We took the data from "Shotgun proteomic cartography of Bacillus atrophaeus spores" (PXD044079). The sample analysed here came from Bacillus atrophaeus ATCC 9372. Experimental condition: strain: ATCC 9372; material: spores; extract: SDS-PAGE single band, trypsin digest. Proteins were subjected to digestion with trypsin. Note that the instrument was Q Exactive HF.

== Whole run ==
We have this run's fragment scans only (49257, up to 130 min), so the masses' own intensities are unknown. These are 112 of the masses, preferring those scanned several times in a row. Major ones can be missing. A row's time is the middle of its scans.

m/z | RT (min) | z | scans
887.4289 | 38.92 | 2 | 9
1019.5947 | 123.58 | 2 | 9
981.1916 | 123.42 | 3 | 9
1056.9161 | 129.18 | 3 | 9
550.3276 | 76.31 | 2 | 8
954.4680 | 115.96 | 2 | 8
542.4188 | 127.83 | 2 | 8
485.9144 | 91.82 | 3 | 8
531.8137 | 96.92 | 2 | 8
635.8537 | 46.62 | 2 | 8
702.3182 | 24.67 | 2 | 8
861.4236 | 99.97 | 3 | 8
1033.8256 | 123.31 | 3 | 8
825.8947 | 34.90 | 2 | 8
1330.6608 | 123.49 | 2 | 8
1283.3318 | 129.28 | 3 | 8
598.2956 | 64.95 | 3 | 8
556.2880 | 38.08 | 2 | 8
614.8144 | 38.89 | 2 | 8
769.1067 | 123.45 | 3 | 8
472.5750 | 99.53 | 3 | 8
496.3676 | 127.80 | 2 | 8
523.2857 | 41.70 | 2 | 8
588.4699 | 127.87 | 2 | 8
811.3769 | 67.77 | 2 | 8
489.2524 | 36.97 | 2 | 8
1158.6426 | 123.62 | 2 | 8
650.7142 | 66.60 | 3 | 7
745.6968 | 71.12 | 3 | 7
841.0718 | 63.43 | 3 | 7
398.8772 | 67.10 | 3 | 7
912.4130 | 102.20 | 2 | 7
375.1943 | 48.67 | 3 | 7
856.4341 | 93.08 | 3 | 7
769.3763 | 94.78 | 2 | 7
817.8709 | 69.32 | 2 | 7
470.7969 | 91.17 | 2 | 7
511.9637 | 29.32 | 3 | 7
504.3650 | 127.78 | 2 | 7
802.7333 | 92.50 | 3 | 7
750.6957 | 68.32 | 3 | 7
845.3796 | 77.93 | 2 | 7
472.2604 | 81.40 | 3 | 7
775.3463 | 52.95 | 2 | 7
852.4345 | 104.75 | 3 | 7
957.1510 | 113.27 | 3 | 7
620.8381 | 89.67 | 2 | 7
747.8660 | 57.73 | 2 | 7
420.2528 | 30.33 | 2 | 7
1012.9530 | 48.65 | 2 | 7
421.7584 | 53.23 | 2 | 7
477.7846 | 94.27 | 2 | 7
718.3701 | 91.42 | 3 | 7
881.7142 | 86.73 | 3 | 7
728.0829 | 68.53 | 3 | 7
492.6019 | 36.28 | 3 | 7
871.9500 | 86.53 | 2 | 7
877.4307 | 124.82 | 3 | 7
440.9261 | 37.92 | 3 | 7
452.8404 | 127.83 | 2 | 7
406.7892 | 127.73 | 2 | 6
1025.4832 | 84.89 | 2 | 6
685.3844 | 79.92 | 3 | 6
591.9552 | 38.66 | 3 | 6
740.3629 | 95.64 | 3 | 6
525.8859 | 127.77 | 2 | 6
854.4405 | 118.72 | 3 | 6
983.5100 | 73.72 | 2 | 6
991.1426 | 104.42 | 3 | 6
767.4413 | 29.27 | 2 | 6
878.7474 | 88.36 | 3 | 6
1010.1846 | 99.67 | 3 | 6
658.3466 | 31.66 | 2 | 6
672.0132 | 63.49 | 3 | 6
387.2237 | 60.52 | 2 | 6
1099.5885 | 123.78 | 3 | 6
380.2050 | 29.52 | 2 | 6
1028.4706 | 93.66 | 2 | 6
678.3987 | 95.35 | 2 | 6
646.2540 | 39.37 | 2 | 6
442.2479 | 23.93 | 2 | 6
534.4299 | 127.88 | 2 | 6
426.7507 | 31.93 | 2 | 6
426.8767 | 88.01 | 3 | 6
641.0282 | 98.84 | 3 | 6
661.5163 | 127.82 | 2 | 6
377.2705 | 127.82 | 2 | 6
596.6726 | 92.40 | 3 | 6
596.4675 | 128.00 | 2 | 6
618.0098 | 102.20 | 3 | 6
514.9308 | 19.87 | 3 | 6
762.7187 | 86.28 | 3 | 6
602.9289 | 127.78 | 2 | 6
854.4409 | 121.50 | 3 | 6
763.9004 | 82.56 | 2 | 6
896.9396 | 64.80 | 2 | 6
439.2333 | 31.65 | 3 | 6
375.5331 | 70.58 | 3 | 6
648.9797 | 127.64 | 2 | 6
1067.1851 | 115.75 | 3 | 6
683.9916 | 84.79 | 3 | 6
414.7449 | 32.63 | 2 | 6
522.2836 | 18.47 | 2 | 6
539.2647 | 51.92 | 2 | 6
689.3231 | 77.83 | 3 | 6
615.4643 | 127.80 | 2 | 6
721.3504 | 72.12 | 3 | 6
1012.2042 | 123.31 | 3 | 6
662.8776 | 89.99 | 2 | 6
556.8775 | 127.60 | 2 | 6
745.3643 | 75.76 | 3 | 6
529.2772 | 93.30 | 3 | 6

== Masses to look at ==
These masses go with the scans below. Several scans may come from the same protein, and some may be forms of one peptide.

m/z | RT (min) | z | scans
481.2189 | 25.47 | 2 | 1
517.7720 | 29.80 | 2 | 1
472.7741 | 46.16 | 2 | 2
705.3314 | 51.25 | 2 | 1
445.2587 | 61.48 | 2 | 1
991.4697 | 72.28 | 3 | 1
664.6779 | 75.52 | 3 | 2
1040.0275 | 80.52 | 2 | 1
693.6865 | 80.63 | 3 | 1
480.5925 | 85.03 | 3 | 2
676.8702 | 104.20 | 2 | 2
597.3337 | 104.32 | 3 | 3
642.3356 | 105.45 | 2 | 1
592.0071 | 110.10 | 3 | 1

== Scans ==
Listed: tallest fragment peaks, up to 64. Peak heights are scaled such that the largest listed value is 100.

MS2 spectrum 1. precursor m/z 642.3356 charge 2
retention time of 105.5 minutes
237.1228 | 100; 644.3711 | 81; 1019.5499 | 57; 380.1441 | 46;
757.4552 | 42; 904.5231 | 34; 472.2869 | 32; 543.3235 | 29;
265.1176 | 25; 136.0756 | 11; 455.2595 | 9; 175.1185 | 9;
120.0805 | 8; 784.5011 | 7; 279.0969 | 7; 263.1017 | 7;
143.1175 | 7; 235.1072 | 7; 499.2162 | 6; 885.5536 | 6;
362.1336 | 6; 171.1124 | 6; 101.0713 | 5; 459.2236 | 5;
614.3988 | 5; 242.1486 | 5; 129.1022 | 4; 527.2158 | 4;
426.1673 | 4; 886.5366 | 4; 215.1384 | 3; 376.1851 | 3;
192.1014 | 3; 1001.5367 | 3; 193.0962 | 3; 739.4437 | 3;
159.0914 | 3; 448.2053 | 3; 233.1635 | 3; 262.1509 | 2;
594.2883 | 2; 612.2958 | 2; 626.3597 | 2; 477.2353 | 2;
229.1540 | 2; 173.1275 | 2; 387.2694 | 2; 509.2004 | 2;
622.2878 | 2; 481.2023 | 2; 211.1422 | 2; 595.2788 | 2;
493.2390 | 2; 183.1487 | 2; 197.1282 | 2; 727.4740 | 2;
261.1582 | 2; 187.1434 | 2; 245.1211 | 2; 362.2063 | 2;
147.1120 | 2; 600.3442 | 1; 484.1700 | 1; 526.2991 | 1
Peak identities: 175.1185 [y1 +R], 262.1509 [y2 +S], 472.2869 [y4 +PL], 543.3235 [y5 +A], 644.3711 [y6 +T], 757.4552 [y7 +L], 904.5231 [y8 +F], 1019.5499 [y9 +D], 265.1176 [b2 +TY], 380.1441 [b3 +D], 527.2158 [b4 +F], 245.1211 [y2-NH3], 455.2595 [y4-NH3], 526.2991 [y5-NH3], 626.3597 [y6-H2O], 739.4437 [y7-H2O], 1001.5367 [y9-H2O], 362.1336 [b3-H2O], 509.2004 [b4-H2O], 622.2878 [b5-H2O], 237.1228 [a2], 499.2162 [a4], 183.1487 [int PL-CO], 187.1434 [int LT-CO], 197.1282 [int LT-H2O], 211.1422 [int PL], 215.1384 [int LT], 233.1635 [int FL-CO], 235.1072 [int DF-CO], 261.1582 [int FL], 263.1017 [int DF], 279.0969 [int YD], 362.2063 [int FLT], 376.1851 [int DFL], 426.1673 [int YDF], 477.2353 [int DFLT], 120.0805 [imm F], 136.0756 [imm Y]
Leading candidate: TYDFLTAPLSR (very strong)
Another precursor seems to contribute: VAAVEAEGDAQTGINIVLR, charge 3, m/z 642.68; its peaks: 171.1124 [b2], 242.1486 [b3], 387.2694 [y3], 614.3988 [y5], 784.5011 [y7], 885.5536 [y8]

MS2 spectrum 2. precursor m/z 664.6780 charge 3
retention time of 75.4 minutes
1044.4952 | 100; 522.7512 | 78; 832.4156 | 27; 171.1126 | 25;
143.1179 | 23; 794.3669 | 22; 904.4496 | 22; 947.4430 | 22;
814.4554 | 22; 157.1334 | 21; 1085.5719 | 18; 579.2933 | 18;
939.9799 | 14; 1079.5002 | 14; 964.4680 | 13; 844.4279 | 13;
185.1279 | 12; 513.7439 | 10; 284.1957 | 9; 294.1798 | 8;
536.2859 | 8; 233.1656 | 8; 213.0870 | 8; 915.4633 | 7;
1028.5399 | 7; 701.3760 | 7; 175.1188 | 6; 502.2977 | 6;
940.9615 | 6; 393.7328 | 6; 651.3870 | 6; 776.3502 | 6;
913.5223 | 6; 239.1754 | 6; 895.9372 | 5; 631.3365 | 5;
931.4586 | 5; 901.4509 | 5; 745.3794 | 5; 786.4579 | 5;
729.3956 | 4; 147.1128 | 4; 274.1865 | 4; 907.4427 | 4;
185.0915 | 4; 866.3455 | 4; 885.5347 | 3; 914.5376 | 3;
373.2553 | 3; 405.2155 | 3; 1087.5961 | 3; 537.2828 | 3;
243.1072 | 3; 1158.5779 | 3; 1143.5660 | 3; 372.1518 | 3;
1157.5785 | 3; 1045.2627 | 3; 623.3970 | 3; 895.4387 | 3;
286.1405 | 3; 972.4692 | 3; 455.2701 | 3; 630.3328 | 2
Peak identities: 147.1128 [y1 +K], 294.1798 [y2 +F], 536.2859 [y4 +NQ], 794.3669 [y6 +EE], 907.4427 [y7 +L], 964.4680 [y8 +G], 1079.5002 [y9 +D], 904.4496 [y16++], 939.9799 [y17++ +A], 185.1279 [b2 +LA], 455.2701 [b5 +GGR], 651.3870 [b7 +PV], 814.4554 [b8 +Y], 913.5223 [b9 +V], 1028.5399 [b10 +D], 1085.5719 [b11 +G], 405.2155 [y3-NH3], 776.3502 [y6-H2O], 947.4430 [y8-NH3], 895.4387 [y16-H2O++], 895.9372 [y16-NH3++], 931.4586 [y17-NH3++], 157.1334 [a2], 623.3970 [a7], 786.4579 [a8], 286.1405 [int DGL], 372.1518 [int ENQ]
Leading candidate: LAGGRPVYVDGLEENQFK (very strong)
Another precursor seems to contribute: GILPDSNEEVVR, charge 2, m/z 664.35; its peaks: 171.1126 [b2], 175.1188 [y1], 274.1865 [y2], 284.1957 [b3], 373.2553 [y3], 502.2977 [y4], 631.3365 [y5], 745.3794 [y6], 832.4156 [y7], 1044.4952 [y9], 1157.5785 [y10]

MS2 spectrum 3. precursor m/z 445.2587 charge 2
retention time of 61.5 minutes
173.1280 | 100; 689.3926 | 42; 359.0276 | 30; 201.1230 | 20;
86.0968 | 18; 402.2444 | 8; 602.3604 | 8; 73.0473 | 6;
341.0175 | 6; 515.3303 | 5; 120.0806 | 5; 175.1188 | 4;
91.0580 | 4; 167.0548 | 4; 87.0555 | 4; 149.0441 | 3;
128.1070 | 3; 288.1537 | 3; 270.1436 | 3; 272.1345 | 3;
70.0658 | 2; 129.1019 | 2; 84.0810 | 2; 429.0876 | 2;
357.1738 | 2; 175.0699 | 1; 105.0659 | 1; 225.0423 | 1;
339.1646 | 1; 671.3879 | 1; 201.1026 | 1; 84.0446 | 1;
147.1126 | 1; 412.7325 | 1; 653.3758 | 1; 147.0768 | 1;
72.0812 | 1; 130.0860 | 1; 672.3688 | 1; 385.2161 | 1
Peak identities: 175.1188 [y1 +R], 402.2444 [y3 +IN], 515.3303 [y4 +L], 602.3604 [y5 +S], 689.3926 [y6 +S], 201.1230 [b2 +SI], 288.1537 [b3 +S], 272.1345 [y2-NH3], 385.2161 [y3-NH3], 671.3879 [y6-H2O], 672.3688 [y6-NH3], 270.1436 [b3-H2O], 357.1738 [b4-H2O], 173.1280 [a2], 147.0768 [int SS-CO], 175.0699 [int SS], 86.0968 [imm L/I], 87.0555 [imm N]
Leading candidate: SISSLINR (very strong)

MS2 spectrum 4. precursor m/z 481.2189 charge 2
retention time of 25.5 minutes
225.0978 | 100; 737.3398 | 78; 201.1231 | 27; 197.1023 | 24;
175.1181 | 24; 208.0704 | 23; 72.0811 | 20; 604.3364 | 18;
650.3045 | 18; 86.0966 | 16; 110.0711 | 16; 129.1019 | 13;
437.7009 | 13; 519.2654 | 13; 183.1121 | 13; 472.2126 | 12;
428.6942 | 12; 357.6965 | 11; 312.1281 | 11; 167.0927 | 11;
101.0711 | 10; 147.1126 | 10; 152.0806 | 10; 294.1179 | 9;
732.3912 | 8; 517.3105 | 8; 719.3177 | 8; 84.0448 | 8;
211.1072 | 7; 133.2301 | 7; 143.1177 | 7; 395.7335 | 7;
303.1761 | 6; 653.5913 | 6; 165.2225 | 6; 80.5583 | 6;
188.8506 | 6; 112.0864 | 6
Peak identities: 175.1181 [y1 +R], 519.2654 [y4 +TGW], 650.3045 [y5 +M], 737.3398 [y6 +S], 437.7009 [y7++ +H], 225.0978 [b2 +SH], 312.1281 [b3 +S], 428.6942 [y7-H2O++], 294.1179 [b3-H2O], 197.1023 [a2], 472.2126 [p-H2O++], 110.0711 [imm H], 112.0864 [imm R-NH3]
Leading candidate: SHSMTGWR (very strong)

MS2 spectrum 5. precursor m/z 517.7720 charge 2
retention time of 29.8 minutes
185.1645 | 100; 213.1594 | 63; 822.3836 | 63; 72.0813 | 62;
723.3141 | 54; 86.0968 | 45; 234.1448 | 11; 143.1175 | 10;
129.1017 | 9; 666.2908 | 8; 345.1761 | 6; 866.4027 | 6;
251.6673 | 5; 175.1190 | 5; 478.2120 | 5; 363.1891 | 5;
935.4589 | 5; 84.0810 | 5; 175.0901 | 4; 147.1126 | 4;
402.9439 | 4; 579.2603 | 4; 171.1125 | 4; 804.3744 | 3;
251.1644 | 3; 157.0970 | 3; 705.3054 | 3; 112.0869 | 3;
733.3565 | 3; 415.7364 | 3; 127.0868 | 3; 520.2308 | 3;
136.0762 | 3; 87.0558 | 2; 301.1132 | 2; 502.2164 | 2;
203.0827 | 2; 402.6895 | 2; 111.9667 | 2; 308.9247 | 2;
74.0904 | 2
Peak identities: 147.1126 [y1 +K], 234.1448 [y2 +S], 363.1891 [y3 +E], 478.2120 [y4 +D], 579.2603 [y5 +T], 666.2908 [y6 +S], 723.3141 [y7 +G], 822.3836 [y8 +V], 935.4589 [y9 +L], 213.1594 [b2 +VL], 129.1017 [y1-H2O], 345.1761 [y3-H2O], 705.3054 [y7-H2O], 804.3744 [y8-H2O], 402.6895 [y8-H2O++], 185.1645 [a2], 157.0970 [int VG], 72.0813 [imm V], 84.0810 [imm K-NH3], 86.0968 [imm L/I]
Leading candidate: VLVGSTDESK (very strong)

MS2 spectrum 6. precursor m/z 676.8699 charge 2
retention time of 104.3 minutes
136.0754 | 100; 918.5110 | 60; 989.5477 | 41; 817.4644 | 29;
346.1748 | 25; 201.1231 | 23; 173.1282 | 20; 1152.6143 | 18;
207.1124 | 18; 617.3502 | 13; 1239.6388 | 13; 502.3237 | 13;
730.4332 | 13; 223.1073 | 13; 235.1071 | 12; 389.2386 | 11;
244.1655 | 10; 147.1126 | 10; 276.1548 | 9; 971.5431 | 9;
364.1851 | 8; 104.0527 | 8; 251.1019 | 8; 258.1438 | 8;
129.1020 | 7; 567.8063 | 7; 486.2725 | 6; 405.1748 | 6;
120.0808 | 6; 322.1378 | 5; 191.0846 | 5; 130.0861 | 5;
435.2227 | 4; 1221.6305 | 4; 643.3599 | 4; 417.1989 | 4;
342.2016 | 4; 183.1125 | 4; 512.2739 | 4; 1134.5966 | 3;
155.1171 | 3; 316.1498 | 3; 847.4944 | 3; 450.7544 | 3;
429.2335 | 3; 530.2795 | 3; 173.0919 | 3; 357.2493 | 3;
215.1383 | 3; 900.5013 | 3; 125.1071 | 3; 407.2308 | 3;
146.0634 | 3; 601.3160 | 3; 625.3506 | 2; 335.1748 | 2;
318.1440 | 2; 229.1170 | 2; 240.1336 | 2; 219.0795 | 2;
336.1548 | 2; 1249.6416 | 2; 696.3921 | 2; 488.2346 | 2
Peak identities: 147.1126 [y1 +K], 276.1548 [y2 +E], 389.2386 [y3 +L], 502.3237 [y4 +L], 617.3502 [y5 +D], 730.4332 [y6 +L], 817.4644 [y7 +S], 918.5110 [y8 +T], 989.5477 [y9 +A], 1152.6143 [y10 +Y], 1239.6388 [y11 +S], 201.1231 [b2 +LS], 364.1851 [b3 +Y], 435.2227 [b4 +A], 129.1020 [y1-H2O], 130.0861 [y1-NH3], 258.1438 [y2-H2O], 900.5013 [y8-H2O], 450.7544 [y8-H2O++], 971.5431 [y9-H2O], 486.2725 [y9-H2O++], 1134.5966 [y10-H2O], 567.8063 [y10-H2O++], 1221.6305 [y11-H2O], 183.1125 [b2-H2O], 346.1748 [b3-H2O], 173.1282 [a2], 407.2308 [a4], 173.0919 [int AT], 207.1124 [int YA-CO], 223.1073 [int SY-CO], 229.1170 [int LD], 235.1071 [int YA], 251.1019 [int SY], 316.1498 [int SLD], 318.1440 [int YAT-H2O], 322.1378 [int SYA], 336.1548 [int YAT], 342.2016 [int LDL], 417.1989 [int TSLD], 429.2335 [int SLDL], 136.0754 [imm Y]
Leading candidate: LSYATSLDLLEK (very strong)

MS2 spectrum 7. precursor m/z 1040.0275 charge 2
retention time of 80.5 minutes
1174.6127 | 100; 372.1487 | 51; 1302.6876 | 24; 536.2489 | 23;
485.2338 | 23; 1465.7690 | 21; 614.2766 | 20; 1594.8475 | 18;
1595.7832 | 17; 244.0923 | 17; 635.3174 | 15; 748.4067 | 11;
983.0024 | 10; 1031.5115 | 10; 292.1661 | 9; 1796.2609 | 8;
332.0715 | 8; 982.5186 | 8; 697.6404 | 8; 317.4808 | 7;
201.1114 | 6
Peak identities: 536.2489 [y5], 635.3174 [y6 +V], 748.4067 [y7 +I], 1174.6127 [y11], 1465.7690 [y13 +YK], 982.5186 [y17++], 244.0923 [b2 +DQ], 372.1487 [b3 +Q], 485.2338 [b4 +I], 614.2766 [b5 +E], 1031.5115 [p-NH3++], 292.1661 [int YK]
Leading candidate: DQQIEYKPSEIIVC[Carbamidomethyl]TGAK (very strong)

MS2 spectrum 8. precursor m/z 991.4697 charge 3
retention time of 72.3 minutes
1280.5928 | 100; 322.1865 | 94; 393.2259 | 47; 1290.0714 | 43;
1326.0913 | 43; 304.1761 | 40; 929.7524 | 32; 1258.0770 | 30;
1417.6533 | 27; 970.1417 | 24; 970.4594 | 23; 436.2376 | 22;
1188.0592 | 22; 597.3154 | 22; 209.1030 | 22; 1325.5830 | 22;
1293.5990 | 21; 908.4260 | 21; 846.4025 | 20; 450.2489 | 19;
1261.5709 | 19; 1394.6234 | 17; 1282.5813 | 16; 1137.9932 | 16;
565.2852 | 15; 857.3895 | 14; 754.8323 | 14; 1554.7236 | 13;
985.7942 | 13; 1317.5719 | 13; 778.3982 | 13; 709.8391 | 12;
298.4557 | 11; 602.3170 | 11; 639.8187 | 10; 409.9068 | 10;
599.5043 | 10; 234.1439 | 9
Peak identities: no assignments
Leading candidate: unknown
Part of the spectrum fits: AIHAGFTSVM[Oxidation]IDASHHPFEENVETTSK, charge 3, m/z 991.13; its peaks: 234.1439 [y2], 322.1865 [b3], 393.2259 [b4], 436.2376 [y4], 450.2489 [b5], 565.2852 [y5], 597.3154 [b6], 778.3982 [y7], 1280.5928 [y11], 1417.6533 [y12], 1554.7236 [y13]

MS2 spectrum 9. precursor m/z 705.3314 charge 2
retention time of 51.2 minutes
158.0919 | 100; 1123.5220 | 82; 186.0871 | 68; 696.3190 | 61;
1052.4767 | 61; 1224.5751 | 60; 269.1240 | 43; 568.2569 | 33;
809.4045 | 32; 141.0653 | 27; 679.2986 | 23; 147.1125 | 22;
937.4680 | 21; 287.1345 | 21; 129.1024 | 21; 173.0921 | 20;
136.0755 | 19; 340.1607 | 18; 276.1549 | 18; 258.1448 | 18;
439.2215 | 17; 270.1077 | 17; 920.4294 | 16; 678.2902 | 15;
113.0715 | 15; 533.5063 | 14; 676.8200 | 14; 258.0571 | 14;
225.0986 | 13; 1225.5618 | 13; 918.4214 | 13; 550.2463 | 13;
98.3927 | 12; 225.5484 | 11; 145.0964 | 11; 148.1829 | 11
Peak identities: 147.1125 [y1 +K], 276.1549 [y2 +E], 439.2215 [y3 +Y], 568.2569 [y4 +E], 696.3190 [y5 +Q], 809.4045 [y6 +I], 937.4680 [y7 +Q], 1052.4767 [y8 +D], 1123.5220 [y9 +A], 1224.5751 [y10 +T], 186.0871 [b2 +NA], 287.1345 [b3 +T], 129.1024 [y1-H2O], 258.1448 [y2-H2O], 550.2463 [y4-H2O], 679.2986 [y5-NH3], 920.4294 [y7-NH3], 269.1240 [b3-H2O], 270.1077 [b3-NH3], 340.1607 [b4-H2O], 158.0919 [a2], 145.0964 [int AT-CO], 173.0921 [int AT], 136.0755 [imm Y]
Leading candidate: NATADQIQEYEK (very strong)

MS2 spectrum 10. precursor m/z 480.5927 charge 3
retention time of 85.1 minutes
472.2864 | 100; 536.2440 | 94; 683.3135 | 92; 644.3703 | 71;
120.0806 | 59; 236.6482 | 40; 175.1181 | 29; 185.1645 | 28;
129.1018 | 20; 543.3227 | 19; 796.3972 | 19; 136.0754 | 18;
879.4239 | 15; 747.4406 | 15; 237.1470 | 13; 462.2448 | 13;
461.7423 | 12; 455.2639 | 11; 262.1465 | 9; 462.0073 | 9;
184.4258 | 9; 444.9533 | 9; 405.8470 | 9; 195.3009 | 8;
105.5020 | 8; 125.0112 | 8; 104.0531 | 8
Compared with scan 1, this peptide measures about 156.10 Da heavier. Shared peaks include that scan's y1, y2, y4, y5 and y6. Moved by the same mass: that scan's b3 to 536.2440 (b4 here), b4 to 683.3135 (b5 here).
Peak identities: 175.1181 [y1 +R], 262.1465 [y2 +S], 472.2864 [y4 +PL], 236.6482 [y4++], 543.3227 [y5 +A], 644.3703 [y6 +T], 536.2440 [b4], 683.3135 [b5 +F], 796.3972 [b6 +L], 455.2639 [y4-NH3], 879.4239 [b7-H2O], 120.0806 [imm F], 136.0754 [imm Y]
Leading candidate: RTYDFLTAPLSR (very strong)

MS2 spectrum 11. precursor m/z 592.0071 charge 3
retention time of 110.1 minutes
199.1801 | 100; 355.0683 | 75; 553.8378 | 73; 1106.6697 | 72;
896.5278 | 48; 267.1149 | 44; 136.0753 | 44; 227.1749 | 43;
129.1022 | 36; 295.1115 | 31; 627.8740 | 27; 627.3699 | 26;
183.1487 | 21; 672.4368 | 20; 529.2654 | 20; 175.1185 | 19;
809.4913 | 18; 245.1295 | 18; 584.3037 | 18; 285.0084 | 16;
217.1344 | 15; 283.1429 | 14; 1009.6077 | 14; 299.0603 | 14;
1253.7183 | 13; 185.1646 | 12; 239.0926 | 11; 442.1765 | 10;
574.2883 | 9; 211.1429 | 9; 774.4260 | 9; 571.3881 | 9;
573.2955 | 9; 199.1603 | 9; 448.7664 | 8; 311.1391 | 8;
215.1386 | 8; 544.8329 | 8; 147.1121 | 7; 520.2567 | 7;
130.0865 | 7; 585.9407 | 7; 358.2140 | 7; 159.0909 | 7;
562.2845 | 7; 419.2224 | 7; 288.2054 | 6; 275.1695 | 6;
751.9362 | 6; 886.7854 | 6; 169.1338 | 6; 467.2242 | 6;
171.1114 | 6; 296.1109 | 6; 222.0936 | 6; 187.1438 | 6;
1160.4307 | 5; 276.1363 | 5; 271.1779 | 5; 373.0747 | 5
Peak identities: 175.1185 [y1 +R], 288.2054 [y2 +L], 571.3881 [y5 +AVL], 672.4368 [y6 +T], 809.4913 [y7 +H], 896.5278 [y8 +S], 448.7664 [y8++], 1009.6077 [y9 +I], 1106.6697 [y10 +P], 553.8378 [y10++], 1253.7183 [y11 +F], 627.3699 [y11++], 774.4260 [y13++ +MY], 227.1749 [b2 +II], 358.2140 [b3 +M], 271.1779 [y2-NH3], 544.8329 [y10-H2O++], 199.1801 [a2], 171.1114 [int AV], 183.1487 [int PI-CO], 211.1429 [int PI], 217.1344 [int IM-CO], 245.1295 [int IM], 267.1149 [int MY-CO], 283.1429 [int YF-CO], 295.1115 [int MY], 311.1391 [int YF], 442.1765 [int MYF], 136.0753 [imm Y], 627.8740 [y11++ 13C]
Leading candidate: IIMYFPISHTAVLLR (very strong)

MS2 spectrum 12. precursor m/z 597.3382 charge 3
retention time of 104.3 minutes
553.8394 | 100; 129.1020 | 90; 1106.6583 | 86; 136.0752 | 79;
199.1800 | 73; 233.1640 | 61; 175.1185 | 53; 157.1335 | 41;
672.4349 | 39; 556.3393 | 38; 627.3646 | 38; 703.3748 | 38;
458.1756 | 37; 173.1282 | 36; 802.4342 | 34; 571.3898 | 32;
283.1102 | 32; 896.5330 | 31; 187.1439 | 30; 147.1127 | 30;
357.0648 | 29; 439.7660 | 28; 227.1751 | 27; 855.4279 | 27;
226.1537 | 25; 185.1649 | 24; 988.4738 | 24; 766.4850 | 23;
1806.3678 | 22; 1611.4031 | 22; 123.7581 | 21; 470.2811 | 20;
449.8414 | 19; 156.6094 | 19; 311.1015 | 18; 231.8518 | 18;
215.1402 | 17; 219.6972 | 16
Compared with scan 11, this peptide measures about 15.99 Da heavier. Recurring here: scan 11's b2, y1, y5, y6, y8, y10, y10++ and y11++.
Peak identities: 175.1185 [y1 +R], 571.3898 [y5], 672.4349 [y6 +T], 896.5330 [y8 +SH], 1106.6583 [y10 +PI], 553.8394 [y10++], 627.3646 [y11++ +F], 227.1751 [b2 +II], 439.7660 [y8-H2O++], 199.1800 [a2], 458.1756 [int M[Oxidation]YF], 136.0752 [imm Y]
Leading candidate: IIM[Oxidation]YFPISHTAVLLR (very strong)

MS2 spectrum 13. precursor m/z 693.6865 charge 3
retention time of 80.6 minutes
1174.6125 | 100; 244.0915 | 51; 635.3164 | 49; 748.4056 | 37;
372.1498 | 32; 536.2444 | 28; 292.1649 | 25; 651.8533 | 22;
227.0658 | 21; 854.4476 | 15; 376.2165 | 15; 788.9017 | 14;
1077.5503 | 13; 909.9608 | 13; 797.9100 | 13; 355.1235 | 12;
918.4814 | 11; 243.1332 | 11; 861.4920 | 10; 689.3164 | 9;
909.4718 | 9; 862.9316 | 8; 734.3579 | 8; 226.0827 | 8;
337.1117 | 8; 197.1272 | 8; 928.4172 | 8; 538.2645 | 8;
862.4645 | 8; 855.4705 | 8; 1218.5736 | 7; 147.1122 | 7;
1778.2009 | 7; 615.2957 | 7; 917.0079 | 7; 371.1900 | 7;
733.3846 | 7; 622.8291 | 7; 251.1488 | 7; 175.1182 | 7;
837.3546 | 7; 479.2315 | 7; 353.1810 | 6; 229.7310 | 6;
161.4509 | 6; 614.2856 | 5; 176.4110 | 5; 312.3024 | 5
The same neutral mass as scan 7, in a different charge state and at about the same time. Recurring here: that scan's b2, b3, b5, y5, y6, y7 and y11.
Peak identities: 147.1122 [y1 +K], 376.2165 [y4 +TGA], 536.2444 [y5 +C[Carbamidomethyl]], 635.3164 [y6 +V], 748.4056 [y7 +I], 861.4920 [y8 +I], 1077.5503 [y10 +SE], 1174.6125 [y11 +P], 651.8533 [y12++ +K], 733.3846 [y13++ +Y], 797.9100 [y14++ +E], 854.4476 [y15++ +I], 918.4814 [y16++ +Q], 244.0915 [b2 +DQ], 372.1498 [b3 +Q], 614.2856 [b5 +IE], 1218.5736 [b10], 788.9017 [y14-H2O++], 909.4718 [y16-H2O++], 909.9608 [y16-NH3++], 226.0827 [b2-H2O], 227.0658 [b2-NH3], 355.1235 [b3-NH3], 243.1332 [int IE], 292.1649 [int YK], 353.1810 [int QIE-H2O], 371.1900 [int QIE]
Leading candidate: DQQIEYKPSEIIVC[Carbamidomethyl]TGAK (very strong)

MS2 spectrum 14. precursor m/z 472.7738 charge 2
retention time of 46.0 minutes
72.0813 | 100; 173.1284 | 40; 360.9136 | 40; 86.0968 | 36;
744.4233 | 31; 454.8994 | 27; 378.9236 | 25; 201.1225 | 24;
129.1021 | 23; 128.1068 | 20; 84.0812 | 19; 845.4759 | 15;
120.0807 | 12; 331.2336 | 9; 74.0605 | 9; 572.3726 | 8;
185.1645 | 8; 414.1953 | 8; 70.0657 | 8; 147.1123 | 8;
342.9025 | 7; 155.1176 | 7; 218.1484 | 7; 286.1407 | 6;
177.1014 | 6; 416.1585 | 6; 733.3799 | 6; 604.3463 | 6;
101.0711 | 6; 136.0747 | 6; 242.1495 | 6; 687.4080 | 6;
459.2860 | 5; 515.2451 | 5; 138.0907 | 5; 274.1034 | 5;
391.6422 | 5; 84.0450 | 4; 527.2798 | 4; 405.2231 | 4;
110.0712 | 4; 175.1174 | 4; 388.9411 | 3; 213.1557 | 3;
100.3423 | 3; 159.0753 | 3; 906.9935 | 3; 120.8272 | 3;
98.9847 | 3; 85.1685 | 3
Peak identities: 147.1123 [y1 +K], 218.1484 [y2 +A], 331.2336 [y3 +I], 459.2860 [y4 +Q], 572.3726 [y5 +L], 687.4080 [y6 +D], 744.4233 [y7 +G], 845.4759 [y8 +T], 201.1225 [b2 +VT], 129.1021 [y1-H2O], 173.1284 [a2], 159.0753 [int TG], 242.1495 [int LQ], 274.1034 [int TGD], 286.1407 [int GDL], 414.1953 [int GDLQ], 72.0813 [imm V], 74.0605 [imm T], 84.0450 [imm Q-NH3], 84.0812 [imm K-NH3], 86.0968 [imm L/I], 101.0711 [imm Q]
Leading candidate: VTGDLQIAK (very strong)

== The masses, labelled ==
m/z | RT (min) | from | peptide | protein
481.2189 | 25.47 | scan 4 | SHSMTGWR | Aminotransferase (A0ABM5LXR9)
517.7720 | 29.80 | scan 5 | VLVGSTDESK | Transport permease protein (A0ABM5LTH9)
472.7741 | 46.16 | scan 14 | VTGDLQIAK | rbfA
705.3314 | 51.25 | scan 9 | NATADQIQEYEK | Transport permease protein (A0ABM5LTH9)
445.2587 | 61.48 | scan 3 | SISSLINR | Transport permease protein (A0ABM5LTH9)
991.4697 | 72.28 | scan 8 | no label | -
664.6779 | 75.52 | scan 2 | LAGGRPVYVDGLEENQFK | Aminotransferase (A0ABM5LXR9)
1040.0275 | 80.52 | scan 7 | DQQIEYKPSEIIVC[Carbamidomethyl]TGAK | Aminotransferase (A0ABM5LXR9)
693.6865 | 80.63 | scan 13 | DQQIEYKPSEIIVC[Carbamidomethyl]TGAK | Aminotransferase (A0ABM5LXR9)
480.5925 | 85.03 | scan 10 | RTYDFLTAPLSR | Transport permease protein (A0ABM5LTH9)
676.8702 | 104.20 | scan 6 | LSYATSLDLLEK | Aminotransferase (A0ABM5LXR9)
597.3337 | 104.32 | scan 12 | IIM[Oxidation]YFPISHTAVLLR | Transport permease protein (A0ABM5LTH9)
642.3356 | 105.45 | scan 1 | TYDFLTAPLSR | Transport permease protein (A0ABM5LTH9)
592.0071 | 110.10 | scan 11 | IIMYFPISHTAVLLR | Transport permease protein (A0ABM5LTH9)

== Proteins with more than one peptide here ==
- Scans 1, 3, 5, 9, 10, 11 and 12: 6 peptides of Transport permease protein (BATR1942_00945, A0ABM5LTH9). These scans cover residues 3-10, 50-59, 94-105, 210-224 and 238-249 of its 291 residues.
- Scans 2, 4, 6, 7 and 13: 4 peptides of Aminotransferase (BATR1942_09045, A0ABM5LXR9). These scans cover residues 83-100, 133-150, 238-245 and 369-380 of its 393 residues.